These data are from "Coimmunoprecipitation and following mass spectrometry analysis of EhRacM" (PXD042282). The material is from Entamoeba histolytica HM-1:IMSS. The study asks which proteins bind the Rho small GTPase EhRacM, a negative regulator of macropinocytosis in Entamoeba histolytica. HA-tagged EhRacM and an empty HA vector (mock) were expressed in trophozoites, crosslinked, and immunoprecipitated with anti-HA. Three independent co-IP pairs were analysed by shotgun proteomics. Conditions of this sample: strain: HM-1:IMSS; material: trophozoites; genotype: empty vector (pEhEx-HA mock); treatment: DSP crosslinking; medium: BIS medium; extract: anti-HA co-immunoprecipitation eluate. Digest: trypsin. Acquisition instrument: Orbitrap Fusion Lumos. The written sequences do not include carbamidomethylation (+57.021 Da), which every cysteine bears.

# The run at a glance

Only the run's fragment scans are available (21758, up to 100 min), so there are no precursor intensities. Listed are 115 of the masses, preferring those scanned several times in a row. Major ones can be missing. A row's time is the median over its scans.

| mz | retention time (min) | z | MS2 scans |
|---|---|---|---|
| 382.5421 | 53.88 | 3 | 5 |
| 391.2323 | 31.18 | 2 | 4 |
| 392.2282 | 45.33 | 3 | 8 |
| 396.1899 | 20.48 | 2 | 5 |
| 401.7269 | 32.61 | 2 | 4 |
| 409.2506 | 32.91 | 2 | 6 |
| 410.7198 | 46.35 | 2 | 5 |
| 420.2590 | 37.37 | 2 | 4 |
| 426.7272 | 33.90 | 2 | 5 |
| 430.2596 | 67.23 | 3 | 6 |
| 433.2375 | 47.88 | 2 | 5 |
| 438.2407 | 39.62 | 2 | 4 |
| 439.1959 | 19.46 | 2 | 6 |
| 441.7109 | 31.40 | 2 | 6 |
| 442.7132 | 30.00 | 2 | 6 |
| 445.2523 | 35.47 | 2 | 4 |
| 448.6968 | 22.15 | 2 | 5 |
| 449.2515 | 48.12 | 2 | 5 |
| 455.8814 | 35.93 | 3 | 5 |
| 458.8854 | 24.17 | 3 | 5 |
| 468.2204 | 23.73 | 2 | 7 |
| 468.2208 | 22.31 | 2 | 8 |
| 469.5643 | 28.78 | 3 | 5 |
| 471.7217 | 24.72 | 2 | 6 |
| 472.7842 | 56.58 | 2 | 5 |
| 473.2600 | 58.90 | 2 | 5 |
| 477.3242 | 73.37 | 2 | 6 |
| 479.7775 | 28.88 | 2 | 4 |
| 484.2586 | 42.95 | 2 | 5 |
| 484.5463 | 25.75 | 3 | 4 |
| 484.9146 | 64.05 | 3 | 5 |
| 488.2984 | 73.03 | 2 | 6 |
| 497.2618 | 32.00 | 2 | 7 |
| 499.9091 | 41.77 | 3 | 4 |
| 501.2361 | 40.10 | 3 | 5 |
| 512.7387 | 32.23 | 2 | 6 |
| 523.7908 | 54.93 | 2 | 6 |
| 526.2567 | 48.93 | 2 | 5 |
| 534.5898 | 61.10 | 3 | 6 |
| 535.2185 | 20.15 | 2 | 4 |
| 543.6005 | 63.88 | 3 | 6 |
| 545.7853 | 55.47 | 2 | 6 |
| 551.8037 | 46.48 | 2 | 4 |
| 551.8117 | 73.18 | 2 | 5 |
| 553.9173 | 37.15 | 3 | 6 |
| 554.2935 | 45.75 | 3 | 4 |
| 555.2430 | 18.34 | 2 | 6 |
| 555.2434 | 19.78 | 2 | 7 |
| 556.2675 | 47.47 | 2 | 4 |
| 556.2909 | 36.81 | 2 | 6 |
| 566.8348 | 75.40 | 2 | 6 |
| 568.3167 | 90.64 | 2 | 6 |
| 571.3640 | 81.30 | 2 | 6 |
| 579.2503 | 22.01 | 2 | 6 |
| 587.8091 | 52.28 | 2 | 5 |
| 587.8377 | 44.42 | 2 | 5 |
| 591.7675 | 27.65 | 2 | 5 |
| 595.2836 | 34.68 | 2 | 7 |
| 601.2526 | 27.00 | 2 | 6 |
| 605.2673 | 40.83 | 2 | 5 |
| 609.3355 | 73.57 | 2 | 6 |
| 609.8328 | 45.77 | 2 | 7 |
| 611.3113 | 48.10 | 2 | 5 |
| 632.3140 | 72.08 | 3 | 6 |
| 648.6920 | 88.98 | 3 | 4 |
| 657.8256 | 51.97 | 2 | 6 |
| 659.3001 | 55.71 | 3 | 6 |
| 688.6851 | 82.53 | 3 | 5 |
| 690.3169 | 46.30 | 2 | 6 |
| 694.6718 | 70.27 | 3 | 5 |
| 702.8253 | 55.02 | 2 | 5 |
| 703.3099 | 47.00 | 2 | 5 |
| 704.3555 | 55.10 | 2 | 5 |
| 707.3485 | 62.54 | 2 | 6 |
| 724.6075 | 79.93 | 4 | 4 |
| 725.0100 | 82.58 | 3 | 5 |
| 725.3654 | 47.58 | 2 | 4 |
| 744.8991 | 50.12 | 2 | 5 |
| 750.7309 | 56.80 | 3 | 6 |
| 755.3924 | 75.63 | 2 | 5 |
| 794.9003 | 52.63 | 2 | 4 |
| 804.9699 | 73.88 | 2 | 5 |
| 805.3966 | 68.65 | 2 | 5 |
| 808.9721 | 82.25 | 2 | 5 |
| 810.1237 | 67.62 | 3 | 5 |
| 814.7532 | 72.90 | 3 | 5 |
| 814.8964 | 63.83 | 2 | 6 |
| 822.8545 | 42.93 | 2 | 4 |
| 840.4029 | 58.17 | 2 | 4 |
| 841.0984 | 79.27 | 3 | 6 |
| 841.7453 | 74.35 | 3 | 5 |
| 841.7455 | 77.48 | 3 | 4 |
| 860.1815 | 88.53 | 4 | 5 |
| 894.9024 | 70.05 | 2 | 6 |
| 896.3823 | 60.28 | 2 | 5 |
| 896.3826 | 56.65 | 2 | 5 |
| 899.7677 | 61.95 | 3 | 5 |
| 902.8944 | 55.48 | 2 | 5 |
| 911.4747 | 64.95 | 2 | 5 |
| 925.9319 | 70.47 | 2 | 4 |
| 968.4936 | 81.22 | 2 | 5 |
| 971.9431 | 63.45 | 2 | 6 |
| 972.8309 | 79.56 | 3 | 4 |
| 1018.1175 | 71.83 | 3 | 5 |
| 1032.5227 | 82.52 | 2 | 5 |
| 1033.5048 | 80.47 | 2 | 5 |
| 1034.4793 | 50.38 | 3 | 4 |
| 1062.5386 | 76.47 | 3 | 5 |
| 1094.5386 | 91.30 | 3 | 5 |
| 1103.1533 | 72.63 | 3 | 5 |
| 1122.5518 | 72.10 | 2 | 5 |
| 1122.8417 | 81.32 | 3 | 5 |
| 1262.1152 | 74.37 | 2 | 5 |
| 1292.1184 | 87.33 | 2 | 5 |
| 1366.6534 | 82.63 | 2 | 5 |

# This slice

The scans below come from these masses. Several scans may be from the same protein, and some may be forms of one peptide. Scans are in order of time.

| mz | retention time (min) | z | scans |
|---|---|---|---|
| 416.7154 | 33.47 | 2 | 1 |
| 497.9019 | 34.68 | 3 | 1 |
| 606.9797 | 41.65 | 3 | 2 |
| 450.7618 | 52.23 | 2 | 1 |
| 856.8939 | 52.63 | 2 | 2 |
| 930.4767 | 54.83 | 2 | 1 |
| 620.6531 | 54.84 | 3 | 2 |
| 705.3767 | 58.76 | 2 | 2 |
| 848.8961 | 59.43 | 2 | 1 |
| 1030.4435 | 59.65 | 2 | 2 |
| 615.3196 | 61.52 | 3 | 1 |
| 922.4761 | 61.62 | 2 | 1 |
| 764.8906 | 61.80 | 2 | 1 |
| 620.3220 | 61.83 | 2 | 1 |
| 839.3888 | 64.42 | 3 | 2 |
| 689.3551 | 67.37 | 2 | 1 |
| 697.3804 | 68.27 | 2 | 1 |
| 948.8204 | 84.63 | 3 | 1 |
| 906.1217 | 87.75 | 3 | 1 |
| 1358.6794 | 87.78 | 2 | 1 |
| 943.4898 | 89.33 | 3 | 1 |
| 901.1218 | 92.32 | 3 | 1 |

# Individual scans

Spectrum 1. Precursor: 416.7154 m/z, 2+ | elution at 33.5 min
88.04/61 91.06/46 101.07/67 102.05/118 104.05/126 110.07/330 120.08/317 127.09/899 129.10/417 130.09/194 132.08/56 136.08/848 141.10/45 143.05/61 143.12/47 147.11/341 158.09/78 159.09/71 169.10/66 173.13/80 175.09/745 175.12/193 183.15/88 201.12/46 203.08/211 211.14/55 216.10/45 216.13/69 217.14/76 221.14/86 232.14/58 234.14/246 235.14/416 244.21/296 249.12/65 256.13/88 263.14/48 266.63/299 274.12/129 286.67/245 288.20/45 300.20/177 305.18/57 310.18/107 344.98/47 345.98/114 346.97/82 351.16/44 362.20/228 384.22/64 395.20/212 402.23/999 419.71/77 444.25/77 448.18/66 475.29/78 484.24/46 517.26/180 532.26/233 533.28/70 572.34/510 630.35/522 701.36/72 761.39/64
Explained peaks: Imm-D at 88.04 | Imm-M at 104.05 | y1-H2O at 129.10 | y1-NH3 at 130.09 | y1 at 147.11 | a2 at 175.09 | b2 at 203.08 | y2-H2O at 216.13 | y2 at 234.14 | internal PAS at 256.13 | y3 at 305.18 | y4-H2O at 384.22 | y4 at 402.23 | y5 at 517.26 | y6 at 630.35 | y7 at 761.39
Putative IDs: {"AMLDPASK": "confident"}

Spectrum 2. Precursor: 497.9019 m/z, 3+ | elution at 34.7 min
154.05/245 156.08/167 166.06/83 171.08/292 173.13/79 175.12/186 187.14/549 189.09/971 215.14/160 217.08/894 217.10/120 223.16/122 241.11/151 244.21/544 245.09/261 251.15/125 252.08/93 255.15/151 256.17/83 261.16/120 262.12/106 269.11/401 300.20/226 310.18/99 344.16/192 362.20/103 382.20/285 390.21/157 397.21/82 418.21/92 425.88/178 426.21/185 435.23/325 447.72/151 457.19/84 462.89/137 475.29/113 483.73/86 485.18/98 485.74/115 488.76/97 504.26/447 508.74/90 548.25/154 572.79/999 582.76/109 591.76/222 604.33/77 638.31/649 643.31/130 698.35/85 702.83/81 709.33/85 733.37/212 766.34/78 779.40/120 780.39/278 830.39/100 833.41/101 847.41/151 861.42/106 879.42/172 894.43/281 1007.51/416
Explained peaks: a2 at 189.09 | b2 at 217.08 | internal HL-CO at 223.16 | internal MH-CO at 241.11 | internal HL at 251.15 | internal MH at 269.11 | y2 at 310.18 | y9^3+ at 382.20 | y6^2+ at 390.21 | y3 at 397.21 | y10^3+ at 425.88 | y10^3+ isotope at 426.21 | y7^2+ at 447.72 | a4 at 457.19 | b8^2+ at 483.73 | b4 at 485.18 | y8^2+ at 504.26 | b9^2+ at 548.25 | y9^2+ at 572.79 | b10-H2O^2+ at 582.76 | b10^2+ at 591.76 | y10^2+ at 638.31 | y11^2+ at 702.83 | y7 at 894.43 | y8 at 1007.51
Putative IDs: {"SEMHLDRPESYK": "confident"}

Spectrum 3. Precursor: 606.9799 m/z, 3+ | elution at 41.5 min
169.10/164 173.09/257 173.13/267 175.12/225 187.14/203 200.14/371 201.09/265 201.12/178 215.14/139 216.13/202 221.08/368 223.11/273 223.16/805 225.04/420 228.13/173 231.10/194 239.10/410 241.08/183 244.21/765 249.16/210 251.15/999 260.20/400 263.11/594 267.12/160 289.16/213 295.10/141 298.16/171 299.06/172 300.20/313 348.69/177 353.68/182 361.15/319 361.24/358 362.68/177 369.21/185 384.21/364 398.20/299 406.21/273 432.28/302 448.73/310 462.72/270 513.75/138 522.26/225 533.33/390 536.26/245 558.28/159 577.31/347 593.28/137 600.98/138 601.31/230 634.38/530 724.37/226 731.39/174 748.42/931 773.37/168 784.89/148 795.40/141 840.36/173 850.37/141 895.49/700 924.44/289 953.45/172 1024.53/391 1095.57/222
Explained peaks: internal TA at 173.09 | internal LS-CO at 173.13 | internal TL-CO at 187.14 | internal EA at 201.09 | internal LS at 201.12 | internal TL at 215.14 | internal SK at 216.13 | a2 at 223.16 | b2 at 251.15 | y2 at 260.20 | b5-H2O^2+ at 289.16 | b5^2+ at 298.16 | b6-H2O^2+ at 353.68 | y3 at 361.24 | b6^2+ at 362.68 | b7^2+ at 398.20 | y4 at 432.28 | b8^2+ at 462.72 | y5 at 533.33 | b9^2+ at 536.26 | b5-H2O at 577.31 | b10^2+ at 593.28 | precursor-H2O^3+ at 600.98 | precursor-H2O^3+ isotope at 601.31 | y6 at 634.38 | y7-NH3 at 731.39 | y7 at 748.42 | y14^2+ at 784.89 | b7 at 795.40 | y8 at 895.49 | b8 at 924.44 | y9 at 1024.53 | y10 at 1095.57
Putative IDs: {"HLSKEEAEFNTTATLK": "confident"}

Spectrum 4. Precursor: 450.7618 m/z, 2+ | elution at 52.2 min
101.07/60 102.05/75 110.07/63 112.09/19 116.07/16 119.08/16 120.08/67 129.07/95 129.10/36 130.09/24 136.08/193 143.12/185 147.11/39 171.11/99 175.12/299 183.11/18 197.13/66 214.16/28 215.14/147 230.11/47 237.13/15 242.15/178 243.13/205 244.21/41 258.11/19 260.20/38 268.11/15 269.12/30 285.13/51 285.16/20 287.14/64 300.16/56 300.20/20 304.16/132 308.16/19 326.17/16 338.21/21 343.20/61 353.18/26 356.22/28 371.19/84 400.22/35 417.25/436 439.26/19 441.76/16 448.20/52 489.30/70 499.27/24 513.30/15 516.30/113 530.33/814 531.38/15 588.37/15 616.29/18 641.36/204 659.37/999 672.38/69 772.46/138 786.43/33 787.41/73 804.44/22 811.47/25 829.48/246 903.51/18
Explained peaks: a2 at 101.07 | Imm-E at 102.05 | Imm-R-NH3 at 112.09 | b2 at 129.07 | internal GL-CO at 143.12 | internal GL at 171.11 | y1 at 175.12 | a3 at 214.16 | internal LE-CO at 215.14 | b3 at 242.15 | internal LE at 243.13 | y2-NH3 at 287.14 | internal GLE at 300.16 | y2 at 304.16 | internal LEI-H2O at 338.21 | a4 at 343.20 | b4-H2O at 353.18 | internal LEI at 356.22 | b4 at 371.19 | y3-NH3 at 400.22 | y3 at 417.25 | precursor-H2O^2+ at 441.76 | y4-NH3 at 513.30 | y4 at 530.33 | y5-H2O at 641.36 | y5 at 659.37 | y6 at 772.46 | y7-H2O at 811.47 | y7 at 829.48
Putative IDs: {"AGLEIIER": "confident"}

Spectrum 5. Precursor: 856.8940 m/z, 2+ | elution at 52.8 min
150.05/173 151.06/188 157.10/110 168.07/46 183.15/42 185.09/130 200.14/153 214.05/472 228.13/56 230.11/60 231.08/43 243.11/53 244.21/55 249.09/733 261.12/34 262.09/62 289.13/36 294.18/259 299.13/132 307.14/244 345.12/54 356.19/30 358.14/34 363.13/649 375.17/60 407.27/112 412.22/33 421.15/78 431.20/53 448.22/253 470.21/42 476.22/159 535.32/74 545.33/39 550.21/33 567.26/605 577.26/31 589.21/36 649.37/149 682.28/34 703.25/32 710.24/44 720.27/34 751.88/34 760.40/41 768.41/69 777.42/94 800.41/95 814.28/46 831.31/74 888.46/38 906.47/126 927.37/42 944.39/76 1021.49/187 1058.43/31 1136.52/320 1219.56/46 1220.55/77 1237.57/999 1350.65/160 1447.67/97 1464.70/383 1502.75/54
Explained peaks: b2-CH4SO at 185.09 | internal NI-CO at 200.14 | internal NI at 228.13 | b2-H2O at 231.08 | internal QN at 243.11 | b2 at 249.09 | internal M(+15.99)N at 262.09 | y2 at 294.18 | b3-CH4SO at 299.13 | b3-H2O at 345.12 | internal NQI at 356.19 | b3 at 363.13 | internal M(+15.99)NI at 375.17 | y3 at 407.27 | b4-CH4SO at 412.22 | a4 at 448.22 | b4 at 476.22 | y4 at 535.32 | b5 at 577.26 | y5 at 649.37 | y6-NH3 at 760.40 | y6 at 777.42 | y7-H2O at 888.46 | y7 at 906.47 | y8 at 1021.49 | y9 at 1136.52 | y10-H2O at 1219.56 | y10-NH3 at 1220.55 | y10 at 1237.57 | y11 at 1350.65 | y12-NH3 at 1447.67 | y12 at 1464.70
Putative IDs: {"TM(+15.99)NITDDEQNQIFK": "confident"}

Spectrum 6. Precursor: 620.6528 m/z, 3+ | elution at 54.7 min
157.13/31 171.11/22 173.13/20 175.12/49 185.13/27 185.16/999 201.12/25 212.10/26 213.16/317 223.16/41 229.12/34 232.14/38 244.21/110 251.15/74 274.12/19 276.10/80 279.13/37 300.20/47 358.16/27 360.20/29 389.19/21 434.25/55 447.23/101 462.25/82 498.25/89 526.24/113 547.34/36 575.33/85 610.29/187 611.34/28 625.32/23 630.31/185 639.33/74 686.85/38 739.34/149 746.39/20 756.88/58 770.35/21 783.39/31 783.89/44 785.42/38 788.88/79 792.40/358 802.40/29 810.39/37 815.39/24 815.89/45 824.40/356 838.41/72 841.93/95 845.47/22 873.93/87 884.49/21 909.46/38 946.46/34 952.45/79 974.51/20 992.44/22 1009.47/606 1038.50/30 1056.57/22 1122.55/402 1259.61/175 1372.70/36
Explained peaks: internal VA at 171.11 | y1 at 175.12 | a2 at 185.16 | internal VE-CO at 201.12 | b2 at 213.16 | internal LH-CO at 223.16 | internal VE at 229.12 | y2 at 232.14 | internal LH at 251.15 | internal AGM(+15.99) at 276.10 | y3 at 360.20 | internal AGM(+15.99)L at 389.19 | y4 at 447.23 | y5 at 610.29 | y11^2+ at 630.31 | y12^2+ at 686.85 | y6 at 739.34 | y14-CH4SO^2+ at 756.88 | y14^2+ at 788.88 | y15-CH4SO^2+ at 792.40 | y15-H2O^2+ at 815.39 | y15-NH3^2+ at 815.89 | y15^2+ at 824.40 | y7 at 838.41 | y16-CH4SO^2+ at 841.93 | y16^2+ at 873.93 | y8 at 952.45 | y9-NH3 at 992.44 | y9 at 1009.47 | y10 at 1122.55 | y11 at 1259.61 | y12 at 1372.70
Putative IDs: {"IVAGM(+15.99)LHLGNVEYSQGR": "confident"}

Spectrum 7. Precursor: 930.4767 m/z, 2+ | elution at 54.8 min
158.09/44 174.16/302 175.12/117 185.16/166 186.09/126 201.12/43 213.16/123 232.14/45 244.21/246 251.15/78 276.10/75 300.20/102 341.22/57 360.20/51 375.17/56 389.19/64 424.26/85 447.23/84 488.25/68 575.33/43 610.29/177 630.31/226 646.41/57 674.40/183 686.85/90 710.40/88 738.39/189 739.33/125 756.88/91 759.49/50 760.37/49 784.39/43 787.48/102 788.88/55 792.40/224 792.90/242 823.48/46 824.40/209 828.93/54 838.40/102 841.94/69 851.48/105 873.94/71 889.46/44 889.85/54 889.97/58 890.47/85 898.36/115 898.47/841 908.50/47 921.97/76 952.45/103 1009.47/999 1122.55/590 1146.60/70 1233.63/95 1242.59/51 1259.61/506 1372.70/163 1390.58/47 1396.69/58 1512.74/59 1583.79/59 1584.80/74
The same neutral mass as scan 6, at another charge and at about the same time. Shared peaks include scan 6's y10, y11, y11^2+, y12, y12^2+, y14^2+, y15^2+ and y16^2+.
Explained peaks: y1-NH3 at 158.09 | y1 at 175.12 | a2 at 185.16 | internal QG at 186.09 | b2 at 213.16 | y2 at 232.14 | internal LH at 251.15 | internal AGM(+15.99) at 276.10 | b4 at 341.22 | y3 at 360.20 | internal VAGM(+15.99) at 375.17 | internal AGM(+15.99)L at 389.19 | b5-CH4SO at 424.26 | y4 at 447.23 | b5 at 488.25 | y5 at 610.29 | y11^2+ at 630.31 | b7-CH4SO at 674.40 | y12^2+ at 686.85 | a7 at 710.40 | b7 at 738.39 | y6 at 739.33 | y14-CH4SO^2+ at 756.88 | y13^2+ at 760.37 | b8-CH4SO at 787.48 | y14^2+ at 788.88 | y15-CH4SO^2+ at 792.40 | y15-CH4SO^2+ isotope at 792.90 | a8 at 823.48 | y15^2+ at 824.40 | y7 at 838.40 | y16-CH4SO^2+ at 841.94 | b8 at 851.48 | y16^2+ at 873.94 | precursor-CH4SO^2+ at 898.47 | b9 at 908.50 | precursor-NH3^2+ at 921.97 | y8 at 952.45 | y9 at 1009.47 | y10 at 1122.55 | b12-NH3 at 1233.63 | y11-NH3 at 1242.59 | y11 at 1259.61 | y12 at 1372.70 | b13-NH3 at 1396.69 | y15-CH4SO at 1583.79 | y15-CH4SO isotope at 1584.80
Putative IDs: {"IVAGM(+15.99)LHLGNVEYSQGR": "confident"}

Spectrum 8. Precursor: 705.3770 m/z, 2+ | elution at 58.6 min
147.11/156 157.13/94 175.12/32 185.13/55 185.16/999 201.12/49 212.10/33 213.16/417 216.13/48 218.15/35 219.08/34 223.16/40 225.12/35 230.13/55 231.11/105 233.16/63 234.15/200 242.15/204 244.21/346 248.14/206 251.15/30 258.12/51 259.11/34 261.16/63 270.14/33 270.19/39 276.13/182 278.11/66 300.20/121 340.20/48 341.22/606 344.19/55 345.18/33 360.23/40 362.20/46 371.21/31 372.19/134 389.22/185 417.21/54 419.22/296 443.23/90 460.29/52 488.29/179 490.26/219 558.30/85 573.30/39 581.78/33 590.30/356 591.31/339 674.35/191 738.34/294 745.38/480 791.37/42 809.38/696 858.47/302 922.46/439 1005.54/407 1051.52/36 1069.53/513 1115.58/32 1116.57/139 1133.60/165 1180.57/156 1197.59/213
Explained peaks: y1 at 147.11 | internal LA-CO at 157.13 | internal LA at 185.13 | a2 at 185.16 | b2 at 213.16 | y2-H2O at 216.13 | internal AM(+15.99) at 219.08 | internal FL-CO at 233.16 | y2 at 234.15 | internal IQ at 242.15 | internal QF-CO at 248.14 | internal FL at 261.16 | internal QF at 276.13 | b3 at 341.22 | y3-H2O at 344.19 | y3-NH3 at 345.18 | y3 at 362.20 | internal IQF at 389.22 | y4 at 419.22 | a4 at 460.29 | b4 at 488.29 | y5 at 490.26 | y6-H2O at 573.30 | y11-H2O^2+ at 590.30 | y6 at 591.31 | y7-CH4SO at 674.35 | y7 at 738.34 | y8-CH4SO at 745.38 | y8-H2O at 791.37 | y8 at 809.38 | y9-CH4SO at 858.47 | y9 at 922.46 | y10-CH4SO at 1005.54 | y10-H2O at 1051.52 | y10 at 1069.53 | y11-CH4SO at 1133.60 | y11-NH3 at 1180.57 | y11 at 1197.59
Putative IDs: {"VIQFLAM(+15.99)TAGQSK": "confident"}

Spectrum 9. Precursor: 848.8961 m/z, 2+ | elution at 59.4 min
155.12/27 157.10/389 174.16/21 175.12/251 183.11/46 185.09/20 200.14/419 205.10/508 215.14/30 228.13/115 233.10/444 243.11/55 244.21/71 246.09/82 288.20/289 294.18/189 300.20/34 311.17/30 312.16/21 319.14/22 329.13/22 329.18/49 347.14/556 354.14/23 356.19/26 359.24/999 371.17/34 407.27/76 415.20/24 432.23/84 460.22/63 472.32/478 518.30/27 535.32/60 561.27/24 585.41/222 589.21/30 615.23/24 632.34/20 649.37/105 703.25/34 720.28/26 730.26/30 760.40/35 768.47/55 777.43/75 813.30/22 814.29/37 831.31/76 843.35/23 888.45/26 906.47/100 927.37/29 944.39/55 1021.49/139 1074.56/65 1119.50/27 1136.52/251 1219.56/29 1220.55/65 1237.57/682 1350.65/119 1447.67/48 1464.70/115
Against scan 5, this peptide measures about 16.00 Da lighter. The peaks in common include scan 5's y5, y6, y7, y8, y9, y10, y11 and y12. Shifted by that mass: scan 5's b2 to 233.10, b3 to 347.14, b4 to 460.22, b5 to 561.27.
Explained peaks: internal NI-CO at 200.14 | a2 at 205.10 | internal IT at 215.14 | internal NI at 228.13 | b2 at 233.10 | internal QN at 243.11 | internal MN at 246.09 | y2 at 294.18 | internal NIT-H2O at 311.17 | a3 at 319.14 | b3-H2O at 329.13 | internal NIT at 329.18 | b3 at 347.14 | internal NQI at 356.19 | internal QNQ at 371.17 | y3 at 407.27 | a4 at 432.23 | b4 at 460.22 | y4-NH3 at 518.30 | y4 at 535.32 | b5 at 561.27 | y5-NH3 at 632.34 | y5 at 649.37 | y6-NH3 at 760.40 | y6 at 777.43 | y7-H2O at 888.45 | y7 at 906.47 | y8 at 1021.49 | y9-NH3 at 1119.50 | y9 at 1136.52 | y10-H2O at 1219.56 | y10-NH3 at 1220.55 | y10 at 1237.57 | y11 at 1350.65 | y12-NH3 at 1447.67 | y12 at 1464.70
Putative IDs: {"TMNITDDEQNQIFK": "confident"}

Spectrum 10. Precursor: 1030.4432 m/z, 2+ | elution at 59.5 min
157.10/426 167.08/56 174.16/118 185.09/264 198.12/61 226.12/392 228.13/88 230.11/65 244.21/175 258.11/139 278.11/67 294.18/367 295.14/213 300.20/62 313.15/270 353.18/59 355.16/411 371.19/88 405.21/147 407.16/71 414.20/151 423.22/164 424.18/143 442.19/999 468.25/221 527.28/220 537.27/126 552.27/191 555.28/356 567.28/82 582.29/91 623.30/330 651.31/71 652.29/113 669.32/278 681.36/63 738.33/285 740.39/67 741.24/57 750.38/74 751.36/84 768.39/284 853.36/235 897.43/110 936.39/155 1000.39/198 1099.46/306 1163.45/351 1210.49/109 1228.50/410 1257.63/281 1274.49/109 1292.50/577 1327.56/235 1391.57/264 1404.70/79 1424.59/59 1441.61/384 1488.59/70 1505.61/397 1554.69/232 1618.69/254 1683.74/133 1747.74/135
Explained peaks: a2 at 157.10 | b2-H2O at 167.08 | b2 at 185.09 | internal PQ-CO at 198.12 | internal PQ at 226.12 | internal LN at 228.13 | internal QE-CO at 230.11 | internal QE at 258.11 | y2 at 294.18 | b3-H2O at 295.14 | b3 at 313.15 | internal QEL-H2O at 353.18 | internal PQE at 355.16 | internal QEL at 371.19 | y3-H2O at 405.21 | a4 at 414.20 | y3 at 423.22 | b4-H2O at 424.18 | b4 at 442.19 | internal PQEL at 468.25 | a5 at 527.28 | b5-H2O at 537.27 | y4 at 552.27 | b5 at 555.28 | internal PQELN at 582.29 | y5 at 623.30 | b6-H2O at 651.31 | b6-NH3 at 652.29 | b6 at 669.32 | internal PQELNV at 681.36 | y6 at 738.33 | a7 at 740.39 | b7-H2O at 750.38 | b7-NH3 at 751.36 | b7 at 768.39 | y7 at 853.36 | b8 at 897.43 | y8-CH4SO at 936.39 | y8 at 1000.39 | y9-CH4SO at 1099.46 | y9 at 1163.45 | y10-CH4SO at 1228.50 | y10-H2O at 1274.49 | y10 at 1292.50 | y11-CH4SO at 1327.56 | y11 at 1391.57 | y12-CH4SO at 1441.61 | y12-NH3 at 1488.59 | y12 at 1505.61 | y13-CH4SO at 1554.69 | y13 at 1618.69 | y14-CH4SO at 1683.74 | y14 at 1747.74
Putative IDs: {"SPQELNVEYM(+15.99)DDAEEFK": "confident"}

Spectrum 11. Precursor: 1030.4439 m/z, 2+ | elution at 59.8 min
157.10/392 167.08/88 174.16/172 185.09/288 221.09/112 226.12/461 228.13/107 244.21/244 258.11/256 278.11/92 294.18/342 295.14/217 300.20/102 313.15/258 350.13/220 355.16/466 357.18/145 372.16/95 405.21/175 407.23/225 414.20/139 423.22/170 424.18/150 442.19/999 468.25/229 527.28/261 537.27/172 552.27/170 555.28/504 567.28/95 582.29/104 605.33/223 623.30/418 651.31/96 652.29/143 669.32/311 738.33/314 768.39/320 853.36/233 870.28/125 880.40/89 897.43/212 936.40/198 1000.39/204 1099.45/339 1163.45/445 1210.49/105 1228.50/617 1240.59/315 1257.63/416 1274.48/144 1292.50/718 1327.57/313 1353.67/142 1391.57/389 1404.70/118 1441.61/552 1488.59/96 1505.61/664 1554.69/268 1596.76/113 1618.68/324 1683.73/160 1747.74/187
The same precursor as scan 10 and at about the same time. Recurring here: that scan's y7, y8, y9, y10, y11, y12, y13 and y14.
Explained peaks: a2 at 157.10 | b2-H2O at 167.08 | b2 at 185.09 | internal PQ at 226.12 | internal LN at 228.13 | internal QE at 258.11 | y2 at 294.18 | b3-H2O at 295.14 | b3 at 313.15 | internal PQE at 355.16 | internal ELN at 357.18 | y3-H2O at 405.21 | a4 at 414.20 | y3 at 423.22 | b4-H2O at 424.18 | b4 at 442.19 | internal PQEL at 468.25 | a5 at 527.28 | b5-H2O at 537.27 | y4 at 552.27 | b5 at 555.28 | internal PQELN at 582.29 | y5 at 623.30 | b6-H2O at 651.31 | b6-NH3 at 652.29 | b6 at 669.32 | y6 at 738.33 | b7 at 768.39 | y7 at 853.36 | b8-NH3 at 880.40 | b8 at 897.43 | y8-CH4SO at 936.40 | y8 at 1000.39 | y9-CH4SO at 1099.45 | y9 at 1163.45 | y10-CH4SO at 1228.50 | y10-H2O at 1274.48 | y10 at 1292.50 | y11-CH4SO at 1327.57 | y11 at 1391.57 | y12-CH4SO at 1441.61 | y12-NH3 at 1488.59 | y12 at 1505.61 | y13-CH4SO at 1554.69 | y13 at 1618.68 | y14-CH4SO at 1683.73 | y14 at 1747.74
Putative IDs: {"SPQELNVEYM(+15.99)DDAEEFK": "confident"}
Likely co-fragmented peptide: YGEINEISQQYEPTPYK, charge 2, m/z 1029.98; its peaks: b2 at 221.09 | b3 at 350.13 | y3 at 407.23 | y5 at 605.33 | y10 at 1240.59 | y11 at 1353.67 | y13 at 1596.76

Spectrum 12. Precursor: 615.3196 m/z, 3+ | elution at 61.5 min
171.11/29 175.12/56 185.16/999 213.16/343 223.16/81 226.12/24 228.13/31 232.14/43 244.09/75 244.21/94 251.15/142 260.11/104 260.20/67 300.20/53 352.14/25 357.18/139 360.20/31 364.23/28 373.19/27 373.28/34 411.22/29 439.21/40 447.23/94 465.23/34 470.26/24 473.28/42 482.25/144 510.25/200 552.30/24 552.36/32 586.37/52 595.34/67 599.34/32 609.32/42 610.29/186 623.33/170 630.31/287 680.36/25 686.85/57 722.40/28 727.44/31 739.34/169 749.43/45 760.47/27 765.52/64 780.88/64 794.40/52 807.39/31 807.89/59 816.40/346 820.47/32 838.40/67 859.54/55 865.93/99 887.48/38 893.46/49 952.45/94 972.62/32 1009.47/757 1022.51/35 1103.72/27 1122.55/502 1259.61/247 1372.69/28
Relative to scan 6, the neutral mass is about 16.00 Da lighter. Recurring here: scan 6's y7, y8, y9, y10, y11, y11^2+, y12 and y12^2+. Shifted by that mass, divided by the ion's charge: scan 6's y14^2+ to 780.88, y15^2+ to 816.40, y16^2+ to 865.93.
Explained peaks: internal VA at 171.11 | y1 at 175.12 | a2 at 185.16 | b2 at 213.16 | internal LH-CO at 223.16 | internal VAG at 228.13 | y2 at 232.14 | internal LH at 251.15 | internal AGM at 260.11 | y3 at 360.20 | internal LHL at 364.23 | internal AGML at 373.19 | internal GMLH at 439.21 | y4 at 447.23 | precursor-H2O^3+ at 609.32 | y5 at 610.29 | y11^2+ at 630.31 | y12^2+ at 686.85 | b7 at 722.40 | y6 at 739.34 | y14^2+ at 780.88 | y15-H2O^2+ at 807.39 | y15-NH3^2+ at 807.89 | y15^2+ at 816.40 | y7 at 838.40 | y16^2+ at 865.93 | y8 at 952.45 | y9 at 1009.47 | y10 at 1122.55 | y11 at 1259.61 | y12 at 1372.69
Putative IDs: {"IVAGMLHLGNVEYSQGR": "confident"}

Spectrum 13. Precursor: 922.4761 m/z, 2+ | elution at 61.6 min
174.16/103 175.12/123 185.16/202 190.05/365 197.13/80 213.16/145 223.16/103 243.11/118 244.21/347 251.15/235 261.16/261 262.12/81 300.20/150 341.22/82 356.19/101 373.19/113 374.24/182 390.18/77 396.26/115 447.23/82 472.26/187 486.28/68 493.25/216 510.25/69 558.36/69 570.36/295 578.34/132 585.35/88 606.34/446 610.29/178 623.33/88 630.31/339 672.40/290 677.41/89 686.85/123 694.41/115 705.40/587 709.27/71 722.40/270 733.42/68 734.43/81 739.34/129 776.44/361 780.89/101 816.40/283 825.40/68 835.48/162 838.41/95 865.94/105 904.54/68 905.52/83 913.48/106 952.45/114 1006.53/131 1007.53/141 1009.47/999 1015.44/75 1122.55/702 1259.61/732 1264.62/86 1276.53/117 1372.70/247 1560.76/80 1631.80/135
The same neutral mass as scan 12, in a different charge state and at about the same time. Shared peaks include scan 12's y10, y11, y11^2+, y12, y12^2+, y14^2+, y15^2+ and y16^2+.
Explained peaks: y1 at 175.12 | a2 at 185.16 | b2 at 213.16 | internal LH-CO at 223.16 | internal LH at 251.15 | b4 at 341.22 | internal AGML at 373.19 | y4 at 447.23 | b5 at 472.26 | b6 at 585.35 | y5 at 610.29 | y11^2+ at 630.31 | y12^2+ at 686.85 | a7 at 694.41 | b7 at 722.40 | y6 at 739.34 | y14^2+ at 780.89 | y15^2+ at 816.40 | b8 at 835.48 | y7 at 838.41 | y16^2+ at 865.94 | precursor-H2O^2+ at 913.48 | y8 at 952.45 | y9 at 1009.47 | y10 at 1122.55 | y11 at 1259.61 | y12 at 1372.70 | y14 at 1560.76 | y15 at 1631.80
Putative IDs: {"IVAGMLHLGNVEYSQGR": "confident"}

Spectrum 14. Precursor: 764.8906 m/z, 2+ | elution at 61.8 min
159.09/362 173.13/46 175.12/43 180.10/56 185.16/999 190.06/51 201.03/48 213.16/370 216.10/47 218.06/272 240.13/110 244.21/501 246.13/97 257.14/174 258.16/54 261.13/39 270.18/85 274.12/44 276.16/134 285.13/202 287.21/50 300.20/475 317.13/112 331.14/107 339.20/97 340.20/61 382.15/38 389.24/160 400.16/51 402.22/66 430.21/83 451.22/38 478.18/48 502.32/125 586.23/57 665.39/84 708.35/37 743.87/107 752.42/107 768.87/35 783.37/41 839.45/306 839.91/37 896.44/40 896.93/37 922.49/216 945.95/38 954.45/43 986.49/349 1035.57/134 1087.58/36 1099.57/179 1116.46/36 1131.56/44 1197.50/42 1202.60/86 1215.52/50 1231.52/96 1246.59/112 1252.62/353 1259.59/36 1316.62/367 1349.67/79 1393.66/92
Explained peaks: a2 at 185.16 | internal GC-CO at 190.06 | b2 at 213.16 | internal GC at 218.06 | internal CI-CO at 246.13 | internal IM(+15.99) at 261.13 | b3 at 270.18 | internal CI at 274.12 | y2 at 276.16 | internal VGC at 317.13 | internal GCI at 331.14 | y3 at 389.24 | a4 at 402.22 | b4 at 430.21 | internal SSYL at 451.22 | internal GCIM(+15.99) at 478.18 | y4 at 502.32 | y5 at 665.39 | y12^2+ at 708.35 | y6 at 752.42 | y7 at 839.45 | y8-CH4SO at 922.49 | y8 at 986.49 | y9-CH4SO at 1035.57 | y9 at 1099.57 | y11-CH4SO at 1252.62 | y10 at 1259.59 | y11 at 1316.62
Putative IDs: {"IVGCIM(+15.99)SSYLLEK": "confident"}

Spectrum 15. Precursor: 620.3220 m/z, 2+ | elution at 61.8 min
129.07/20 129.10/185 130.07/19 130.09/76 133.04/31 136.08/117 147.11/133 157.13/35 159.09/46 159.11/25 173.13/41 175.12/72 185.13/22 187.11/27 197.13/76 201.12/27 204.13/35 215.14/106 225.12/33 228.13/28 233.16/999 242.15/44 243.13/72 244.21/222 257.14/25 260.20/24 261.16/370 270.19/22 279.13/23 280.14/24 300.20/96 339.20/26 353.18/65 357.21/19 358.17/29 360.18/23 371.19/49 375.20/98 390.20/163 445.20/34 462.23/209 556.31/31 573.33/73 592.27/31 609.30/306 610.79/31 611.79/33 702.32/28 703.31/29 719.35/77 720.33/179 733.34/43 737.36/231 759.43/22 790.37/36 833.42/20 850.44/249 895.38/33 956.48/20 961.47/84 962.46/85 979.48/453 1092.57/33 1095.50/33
Explained peaks: y1-H2O at 129.10 | y1-NH3 at 130.09 | y1 at 147.11 | y2-NH3 at 187.11 | y2 at 204.13 | internal IE-CO at 215.14 | internal IE-H2O at 225.12 | a2 at 233.16 | internal IQ at 242.15 | internal IE at 243.13 | b2 at 261.16 | internal EIQ-H2O at 353.18 | y4-NH3 at 358.17 | y7-H2O^2+ at 360.18 | internal EIQ at 371.19 | y4 at 375.20 | b3 at 390.20 | y5-NH3 at 445.20 | y5 at 462.23 | y6-NH3 at 592.27 | y6 at 609.30 | y7-H2O at 719.35 | y7-NH3 at 720.33 | y7 at 737.36 | y8-NH3 at 833.42 | y8 at 850.44 | b8-H2O at 961.47 | b8-NH3 at 962.46 | b8 at 979.48 | y10 at 1092.57
Putative IDs: {"FIEIQFSNGGK": "confident"}

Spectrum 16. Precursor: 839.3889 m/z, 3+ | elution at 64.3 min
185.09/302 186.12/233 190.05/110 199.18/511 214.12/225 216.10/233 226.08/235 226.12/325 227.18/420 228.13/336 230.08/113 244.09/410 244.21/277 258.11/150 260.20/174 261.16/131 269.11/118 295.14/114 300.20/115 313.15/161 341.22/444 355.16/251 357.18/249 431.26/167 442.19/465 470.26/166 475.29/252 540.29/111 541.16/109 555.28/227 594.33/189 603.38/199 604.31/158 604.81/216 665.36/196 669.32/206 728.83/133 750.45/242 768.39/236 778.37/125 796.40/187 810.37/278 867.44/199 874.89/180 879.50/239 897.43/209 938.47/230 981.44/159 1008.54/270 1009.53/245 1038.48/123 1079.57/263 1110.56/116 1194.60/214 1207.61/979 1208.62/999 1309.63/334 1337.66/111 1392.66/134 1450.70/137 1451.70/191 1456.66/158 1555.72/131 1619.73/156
Against scan 11, the neutral mass is about 456.27 Da heavier. The peaks in common include scan 11's b2, b3, b4, b5, b6, b7 and b8. Moved by the same mass: scan 11's y2 to 750.45 (y6 here), y3 to 879.50 (y7 here), y4 to 1008.54 (y8 here), y5 to 1079.57 (y9 here), y6 to 1194.60 (y10 here).
Explained peaks: b2 at 185.09 | y2 at 260.20 | b3-H2O at 295.14 | b3 at 313.15 | internal PQE at 355.16 | internal ELN at 357.18 | b4 at 442.19 | y4 at 475.29 | y9^2+ at 540.29 | internal YM(+15.99)DD at 541.16 | b5 at 555.28 | y5 at 603.38 | b6 at 669.32 | y12^2+ at 728.83 | y6 at 750.45 | b7 at 768.39 | y13-CH4SO^2+ at 778.37 | y13^2+ at 810.37 | y14^2+ at 874.89 | y7 at 879.50 | b8 at 897.43 | y16^2+ at 981.44 | y8 at 1008.54 | y9 at 1079.57 | y10 at 1194.60 | y11 at 1309.63 | y12-CH4SO at 1392.66 | y12 at 1456.66 | y13-CH4SO at 1555.72 | y13 at 1619.73
Putative IDs: {"SPQELNVEYM(+15.99)DDAEEFKNTIK": "confident"}
Likely co-fragmented peptide: ILNEPTAAAMAYGLNK, charge 2, m/z 838.94; its peaks: b2 at 227.18 | y2 at 261.16 | b3 at 341.22 | y4 at 431.26 | b4 at 470.26 | y5 at 594.33 | y6 at 665.36 | y7 at 796.40 | y8 at 867.44 | y9 at 938.47 | y11 at 1110.56 | y12 at 1207.61 | y14 at 1450.70

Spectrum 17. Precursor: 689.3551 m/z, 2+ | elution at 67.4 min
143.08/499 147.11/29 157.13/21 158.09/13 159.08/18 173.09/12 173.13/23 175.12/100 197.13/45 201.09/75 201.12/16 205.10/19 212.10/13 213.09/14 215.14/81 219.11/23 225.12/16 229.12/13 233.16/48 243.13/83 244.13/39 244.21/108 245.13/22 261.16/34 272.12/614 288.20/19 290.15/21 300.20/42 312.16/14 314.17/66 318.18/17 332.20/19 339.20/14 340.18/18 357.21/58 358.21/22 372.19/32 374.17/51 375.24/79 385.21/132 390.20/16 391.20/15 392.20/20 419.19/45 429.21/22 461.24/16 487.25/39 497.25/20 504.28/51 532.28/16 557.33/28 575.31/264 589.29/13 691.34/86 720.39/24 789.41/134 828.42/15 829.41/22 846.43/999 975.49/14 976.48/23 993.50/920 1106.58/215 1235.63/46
Explained peaks: b2 at 143.08 | y1-NH3 at 158.09 | internal AE-CO at 173.09 | internal SL-CO at 173.13 | y1 at 175.12 | internal AE at 201.09 | internal SL at 201.12 | internal FG at 205.10 | internal EL-CO at 215.14 | internal EL-H2O at 225.12 | internal LF-CO at 233.16 | internal EL at 243.13 | a3 at 244.13 | internal LF at 261.16 | b3 at 272.12 | y2 at 288.20 | internal AEL at 314.17 | internal LFG at 318.18 | a4 at 357.21 | y3-NH3 at 358.21 | internal ELF-H2O at 372.19 | y3 at 375.24 | b4 at 385.21 | internal ELF at 390.20 | internal FGVD at 419.19 | internal AELF at 461.24 | y4-NH3 at 487.25 | y9^2+ at 497.25 | y4 at 504.28 | b5 at 532.28 | y5 at 575.31 | b6 at 589.29 | y7 at 789.41 | y8-H2O at 828.42 | y8-NH3 at 829.41 | y8 at 846.43 | y9-H2O at 975.49 | y9-NH3 at 976.48 | y9 at 993.50 | y10 at 1106.58 | y11 at 1235.63
Putative IDs: {"AAELFGVDAESLR": "confident"}

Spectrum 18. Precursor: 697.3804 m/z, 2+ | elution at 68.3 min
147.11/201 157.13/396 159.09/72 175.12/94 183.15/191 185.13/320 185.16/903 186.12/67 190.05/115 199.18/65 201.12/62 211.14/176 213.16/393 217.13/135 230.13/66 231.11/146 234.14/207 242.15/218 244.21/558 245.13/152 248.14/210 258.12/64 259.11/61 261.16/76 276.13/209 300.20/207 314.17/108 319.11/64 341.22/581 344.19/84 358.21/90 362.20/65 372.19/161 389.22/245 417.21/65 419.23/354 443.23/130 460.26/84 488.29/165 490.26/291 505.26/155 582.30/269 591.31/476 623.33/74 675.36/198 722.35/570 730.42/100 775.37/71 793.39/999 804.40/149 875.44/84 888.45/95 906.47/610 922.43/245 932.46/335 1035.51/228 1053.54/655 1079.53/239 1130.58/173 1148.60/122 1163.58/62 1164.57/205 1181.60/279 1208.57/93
Relative to scan 8, the neutral mass is about 15.99 Da lighter. Recurring here: scan 8's b3, b4, y1, y2, y3, y4, y5 and y6. Moved by the same mass: that scan's y7 to 722.35, y8 to 793.39, y9 to 906.47, y10 to 1053.54, y11 to 1181.60.
Explained peaks: y1 at 147.11 | internal LA-CO at 157.13 | internal LA at 185.13 | a2 at 185.16 | b2 at 213.16 | y2 at 234.14 | internal IQ at 242.15 | internal QF-CO at 248.14 | internal FL at 261.16 | internal QF at 276.13 | b3 at 341.22 | y3-H2O at 344.19 | y3 at 362.20 | internal IQF at 389.22 | internal LAMT at 417.21 | y4 at 419.23 | internal QFLA at 460.26 | b4 at 488.29 | y5 at 490.26 | y11-H2O^2+ at 582.30 | y6 at 591.31 | y7 at 722.35 | y8-H2O at 775.37 | y8 at 793.39 | y9 at 906.47 | y10 at 1053.54 | y11-H2O at 1163.58 | y11-NH3 at 1164.57 | y11 at 1181.60
Putative IDs: {"VIQFLAMTAGQSK": "confident"}

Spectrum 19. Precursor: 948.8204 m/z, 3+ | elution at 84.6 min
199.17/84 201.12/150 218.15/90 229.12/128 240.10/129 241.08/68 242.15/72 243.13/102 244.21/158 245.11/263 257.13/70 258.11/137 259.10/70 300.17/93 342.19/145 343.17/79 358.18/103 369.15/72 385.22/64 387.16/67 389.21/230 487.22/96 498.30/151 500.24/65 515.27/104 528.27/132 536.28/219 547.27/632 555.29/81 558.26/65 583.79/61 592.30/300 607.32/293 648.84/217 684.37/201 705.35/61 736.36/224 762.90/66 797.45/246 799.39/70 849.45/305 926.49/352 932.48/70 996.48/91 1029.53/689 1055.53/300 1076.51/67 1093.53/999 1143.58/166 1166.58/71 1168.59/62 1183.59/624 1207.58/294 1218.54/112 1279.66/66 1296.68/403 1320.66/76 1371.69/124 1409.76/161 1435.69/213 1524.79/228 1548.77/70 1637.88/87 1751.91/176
Explained peaks: y2-NH3 at 201.12 | y2 at 218.15 | internal ID at 229.12 | internal EQ at 258.11 | b4 at 385.22 | y4 at 389.21 | internal PM(+15.99)LE at 487.22 | b5 at 498.30 | internal LEEQ at 500.24 | y10-CH4SO^2+ at 515.27 | b10^2+ at 528.27 | y5 at 536.28 | y10^2+ at 547.27 | internal PM(+15.99)LEA at 558.26 | b11-NH3^2+ at 583.79 | b11^2+ at 592.30 | y6 at 607.32 | b12^2+ at 648.84 | b7 at 684.37 | y7 at 736.36 | b14^2+ at 762.90 | b8 at 797.45 | y8 at 849.45 | b9 at 926.49 | y9-CH4SO at 932.48 | y9 at 996.48 | y10-CH4SO at 1029.53 | b10 at 1055.53 | y10-NH3 at 1076.51 | y10 at 1093.53 | y11-CH4SO at 1143.58 | b11-NH3 at 1166.58 | b11 at 1183.59 | y11 at 1207.58 | b12-NH3 at 1279.66 | b12 at 1296.68 | y12 at 1320.66 | y13-CH4SO at 1371.69 | b13 at 1409.76 | y13 at 1435.69 | b14 at 1524.79 | y14 at 1548.77 | b15 at 1637.88 | b16 at 1751.91
Putative IDs: {"KAGQLGELEEQLIDLNPM(+15.99)LEAFGNAK": "confident"}

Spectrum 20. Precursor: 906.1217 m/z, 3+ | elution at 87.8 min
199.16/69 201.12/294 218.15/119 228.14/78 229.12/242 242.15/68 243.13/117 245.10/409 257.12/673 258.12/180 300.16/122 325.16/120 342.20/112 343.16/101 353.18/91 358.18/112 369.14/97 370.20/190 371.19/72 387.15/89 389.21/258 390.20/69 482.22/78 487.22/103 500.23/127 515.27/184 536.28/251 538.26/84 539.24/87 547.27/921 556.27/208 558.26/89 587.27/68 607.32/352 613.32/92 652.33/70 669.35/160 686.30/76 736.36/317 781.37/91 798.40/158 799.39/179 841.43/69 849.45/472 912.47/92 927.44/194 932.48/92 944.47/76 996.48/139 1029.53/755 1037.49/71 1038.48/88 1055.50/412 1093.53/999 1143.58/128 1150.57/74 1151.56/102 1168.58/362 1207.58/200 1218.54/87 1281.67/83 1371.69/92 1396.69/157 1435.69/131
Against scan 19, this peptide measures about 128.10 Da lighter. Shared peaks include that scan's y6, y7, y8, y9, y10, y10^2+, y11 and y13. Shifted by that mass: scan 19's b4 to 257.12 (b3 here), b7 to 556.27 (b6 here), b8 to 669.35 (b7 here), b9 to 798.40 (b8 here), b10 to 927.44 (b9 here).
Explained peaks: y2-NH3 at 201.12 | y2 at 218.15 | internal LN at 228.14 | internal ID at 229.12 | internal EL at 243.13 | internal PM(+15.99) at 245.10 | b3 at 257.12 | b4-NH3 at 353.18 | internal EEQ-H2O at 369.14 | internal EQL at 371.19 | internal EEQ at 387.15 | y4 at 389.21 | internal PM(+15.99)LE at 487.22 | internal LEEQ at 500.23 | y10-CH4SO^2+ at 515.27 | y5 at 536.28 | b6-H2O at 538.26 | b6-NH3 at 539.24 | y10^2+ at 547.27 | b6 at 556.27 | y6 at 607.32 | b7-NH3 at 652.33 | b7 at 669.35 | y7 at 736.36 | b8-NH3 at 781.37 | b8 at 798.40 | y8 at 849.45 | b9 at 927.44 | y9-CH4SO at 932.48 | y9 at 996.48 | y10-CH4SO at 1029.53 | b10-H2O at 1037.49 | b10-NH3 at 1038.48 | b10 at 1055.50 | y10 at 1093.53 | y11-CH4SO at 1143.58 | b11-H2O at 1150.57 | b11-NH3 at 1151.56 | b11 at 1168.58 | y11 at 1207.58 | b12 at 1281.67 | y13-CH4SO at 1371.69 | b13 at 1396.69 | y13 at 1435.69
Putative IDs: {"AGQLGELEEQLIDLNPM(+15.99)LEAFGNAK": "confident"}

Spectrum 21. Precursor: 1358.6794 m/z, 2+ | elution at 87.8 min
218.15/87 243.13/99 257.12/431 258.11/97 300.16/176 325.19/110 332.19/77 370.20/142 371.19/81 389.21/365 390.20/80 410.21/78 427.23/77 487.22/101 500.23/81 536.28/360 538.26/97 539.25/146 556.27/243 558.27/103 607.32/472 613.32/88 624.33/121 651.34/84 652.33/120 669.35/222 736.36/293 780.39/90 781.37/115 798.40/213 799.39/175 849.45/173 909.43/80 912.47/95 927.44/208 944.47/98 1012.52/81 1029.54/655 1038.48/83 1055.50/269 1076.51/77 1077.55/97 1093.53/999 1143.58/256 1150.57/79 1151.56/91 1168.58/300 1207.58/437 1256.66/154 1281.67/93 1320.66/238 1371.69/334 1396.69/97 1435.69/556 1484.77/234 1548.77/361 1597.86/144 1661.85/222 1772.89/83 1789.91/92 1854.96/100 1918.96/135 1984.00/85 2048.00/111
Same neutral mass as scan 20, at another charge and at about the same time. Recurring here: that scan's y4, y5, y6, y7, y8, y10, y11 and y13.
Explained peaks: y2 at 218.15 | internal EL at 243.13 | b3 at 257.12 | internal LGE at 300.16 | y3 at 332.19 | b4 at 370.20 | internal EQL at 371.19 | y4 at 389.21 | b5 at 427.23 | internal PM(+15.99)LE at 487.22 | internal LEEQ at 500.23 | y5 at 536.28 | b6-H2O at 538.26 | b6-NH3 at 539.25 | b6 at 556.27 | y6 at 607.32 | b7-H2O at 651.34 | b7-NH3 at 652.33 | b7 at 669.35 | y7 at 736.36 | b8-H2O at 780.39 | b8-NH3 at 781.37 | b8 at 798.40 | y8 at 849.45 | b9-H2O at 909.43 | b9 at 927.44 | y10-CH4SO at 1029.54 | b10-NH3 at 1038.48 | b10 at 1055.50 | y10-NH3 at 1076.51 | y10 at 1093.53 | y11-CH4SO at 1143.58 | b11-H2O at 1150.57 | b11-NH3 at 1151.56 | b11 at 1168.58 | y11 at 1207.58 | y12-CH4SO at 1256.66 | b12 at 1281.67 | y12 at 1320.66 | y13-CH4SO at 1371.69 | b13 at 1396.69 | y13 at 1435.69 | y14-CH4SO at 1484.77 | y14 at 1548.77 | y15-CH4SO at 1597.86 | y15 at 1661.85 | y16-NH3 at 1772.89 | y16 at 1789.91 | y17-CH4SO at 1854.96 | y17 at 1918.96 | y18-CH4SO at 1984.00 | y18 at 2048.00
Putative IDs: {"AGQLGELEEQLIDLNPM(+15.99)LEAFGNAK": "confident"}

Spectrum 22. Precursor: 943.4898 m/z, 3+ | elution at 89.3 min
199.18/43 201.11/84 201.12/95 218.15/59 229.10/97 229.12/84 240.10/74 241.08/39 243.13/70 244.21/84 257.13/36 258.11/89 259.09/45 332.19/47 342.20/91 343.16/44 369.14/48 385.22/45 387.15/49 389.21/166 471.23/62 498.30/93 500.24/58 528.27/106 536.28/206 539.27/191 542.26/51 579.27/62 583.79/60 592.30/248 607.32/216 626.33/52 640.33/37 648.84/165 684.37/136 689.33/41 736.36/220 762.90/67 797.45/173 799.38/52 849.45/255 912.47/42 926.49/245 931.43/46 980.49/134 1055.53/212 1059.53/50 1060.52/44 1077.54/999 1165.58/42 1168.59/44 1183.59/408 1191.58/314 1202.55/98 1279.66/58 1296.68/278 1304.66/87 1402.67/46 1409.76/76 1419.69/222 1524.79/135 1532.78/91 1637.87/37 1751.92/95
Relative to scan 19, this peptide measures about 15.99 Da lighter. Shared peaks include that scan's b15, b16, y2, y4, y5, y6, y7 and y8. Moved by the same mass, divided by the ion's charge: scan 19's y9 to 980.49, y10 to 1077.54, y10^2+ to 539.27, y11 to 1191.58, y12 to 1304.66.
Explained peaks: internal PM-CO at 201.11 | y2-NH3 at 201.12 | y2 at 218.15 | internal PM at 229.10 | internal ID at 229.12 | internal EQ-H2O at 240.10 | internal EE-H2O at 241.08 | internal EL at 243.13 | internal AGQ at 257.13 | internal EQ at 258.11 | internal EE at 259.09 | y3 at 332.19 | internal LID at 342.20 | internal EEQ-H2O at 369.14 | b4 at 385.22 | internal EEQ at 387.15 | y4 at 389.21 | internal PMLE at 471.23 | b5 at 498.30 | internal LEEQ at 500.24 | b10^2+ at 528.27 | y5 at 536.28 | y10^2+ at 539.27 | internal PMLEA at 542.26 | b11-NH3^2+ at 583.79 | b11^2+ at 592.30 | y6 at 607.32 | b12-NH3^2+ at 640.33 | b12^2+ at 648.84 | b7 at 684.37 | internal PMLEAF at 689.33 | y7 at 736.36 | b14^2+ at 762.90 | b8 at 797.45 | y8 at 849.45 | b9 at 926.49 | y9 at 980.49 | b10 at 1055.53 | y10-H2O at 1059.53 | y10-NH3 at 1060.52 | y10 at 1077.54 | b11-H2O at 1165.58 | b11 at 1183.59 | y11 at 1191.58 | b12-NH3 at 1279.66 | b12 at 1296.68 | y12 at 1304.66 | y13-NH3 at 1402.67 | b13 at 1409.76 | y13 at 1419.69 | b14 at 1524.79 | y14 at 1532.78 | b15 at 1637.87 | b16 at 1751.92
Putative IDs: {"KAGQLGELEEQLIDLNPMLEAFGNAK": "confident"}

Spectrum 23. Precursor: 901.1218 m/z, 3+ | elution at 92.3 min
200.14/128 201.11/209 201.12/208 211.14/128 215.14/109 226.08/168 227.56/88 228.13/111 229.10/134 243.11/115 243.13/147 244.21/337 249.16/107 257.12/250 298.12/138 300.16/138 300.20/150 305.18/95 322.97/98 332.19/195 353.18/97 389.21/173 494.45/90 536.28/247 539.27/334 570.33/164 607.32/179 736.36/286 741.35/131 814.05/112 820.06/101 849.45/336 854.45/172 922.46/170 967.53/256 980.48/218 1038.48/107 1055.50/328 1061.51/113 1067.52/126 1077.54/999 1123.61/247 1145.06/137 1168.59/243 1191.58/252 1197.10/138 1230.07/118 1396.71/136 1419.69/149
Explained peaks: y2-H2O at 200.14 | internal PM-CO at 201.11 | y2-NH3 at 201.12 | internal EL-CO at 215.14 | internal LN at 228.13 | internal PM at 229.10 | internal GNA at 243.11 | internal EL at 243.13 | b3 at 257.12 | internal LGE at 300.16 | y3 at 332.19 | b4-NH3 at 353.18 | y4 at 389.21 | y5 at 536.28 | y10^2+ at 539.27 | y6 at 607.32 | y7 at 736.36 | y8 at 849.45 | y9 at 980.48 | b10-NH3 at 1038.48 | b10 at 1055.50 | y10 at 1077.54 | b11 at 1168.59 | y11 at 1191.58 | y13 at 1419.69
Putative IDs: {"AGQLGELEEQLIDLNPMLEAFGNAK at M+1": "confident"}

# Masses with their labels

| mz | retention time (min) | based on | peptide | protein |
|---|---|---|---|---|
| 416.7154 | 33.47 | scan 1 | AMLDPASK | Myosin heavy chain (C4LU72) |
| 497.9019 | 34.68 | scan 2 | SEMHLDRPESYK | Myosin heavy chain (C4LU72) |
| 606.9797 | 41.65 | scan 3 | HLSKEEAEFNTTATLK | Myosin heavy chain (C4LU72) |
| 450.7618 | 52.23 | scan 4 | AGLEIIER | Myosin heavy chain (C4LU72) |
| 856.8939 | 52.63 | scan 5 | TM(+15.99)NITDDEQNQIFK | Myosin heavy chain (C4LU72) |
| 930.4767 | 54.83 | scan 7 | IVAGM(+15.99)LHLGNVEYSQGR | Myosin heavy chain (C4LU72) |
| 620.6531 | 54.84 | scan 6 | IVAGM(+15.99)LHLGNVEYSQGR | Myosin heavy chain (C4LU72) |
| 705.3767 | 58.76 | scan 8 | VIQFLAM(+15.99)TAGQSK | Myosin heavy chain (C4LU72) |
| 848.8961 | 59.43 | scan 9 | TMNITDDEQNQIFK | Myosin heavy chain (C4LU72) |
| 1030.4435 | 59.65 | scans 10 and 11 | SPQELNVEYM(+15.99)DDAEEFK | Myosin heavy chain (C4LU72) |
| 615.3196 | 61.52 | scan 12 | IVAGMLHLGNVEYSQGR | Myosin heavy chain (C4LU72) |
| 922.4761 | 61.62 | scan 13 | IVAGMLHLGNVEYSQGR | Myosin heavy chain (C4LU72) |
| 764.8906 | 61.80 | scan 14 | IVGCIM(+15.99)SSYLLEK | Myosin heavy chain (C4LU72) |
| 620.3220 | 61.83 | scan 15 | FIEIQFSNGGK | Myosin heavy chain (C4LU72) |
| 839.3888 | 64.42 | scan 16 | SPQELNVEYM(+15.99)DDAEEFKNTIK | Myosin heavy chain (C4LU72) |
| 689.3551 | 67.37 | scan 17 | AAELFGVDAESLR | Myosin heavy chain (C4LU72) |
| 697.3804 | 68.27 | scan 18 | VIQFLAMTAGQSK | Myosin heavy chain (C4LU72) |
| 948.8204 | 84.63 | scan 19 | KAGQLGELEEQLIDLNPM(+15.99)LEAFGNAK | Myosin heavy chain (C4LU72) |
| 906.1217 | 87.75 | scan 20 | AGQLGELEEQLIDLNPM(+15.99)LEAFGNAK | Myosin heavy chain (C4LU72) |
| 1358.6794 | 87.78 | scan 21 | AGQLGELEEQLIDLNPM(+15.99)LEAFGNAK | Myosin heavy chain (C4LU72) |
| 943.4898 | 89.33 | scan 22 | KAGQLGELEEQLIDLNPMLEAFGNAK | Myosin heavy chain (C4LU72) |
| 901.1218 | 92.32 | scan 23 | AGQLGELEEQLIDLNPMLEAFGNAK at M+1 | Myosin heavy chain (C4LU72) |

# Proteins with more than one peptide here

- Scans 1, 2, 3, 4, 5, 6, 7, 8, 9, 10, 11, 12, 13, 14, 15, 16, 17, 18, 19, 20, 21, 22 and 23: 14 peptides of Myosin heavy chain (EHI_110180, C4LU72). These scans cover residues 179-186, 209-247, 260-283, 312-323, 331-351, 355-385, 399-411 and 421-444 of its 2151 residues.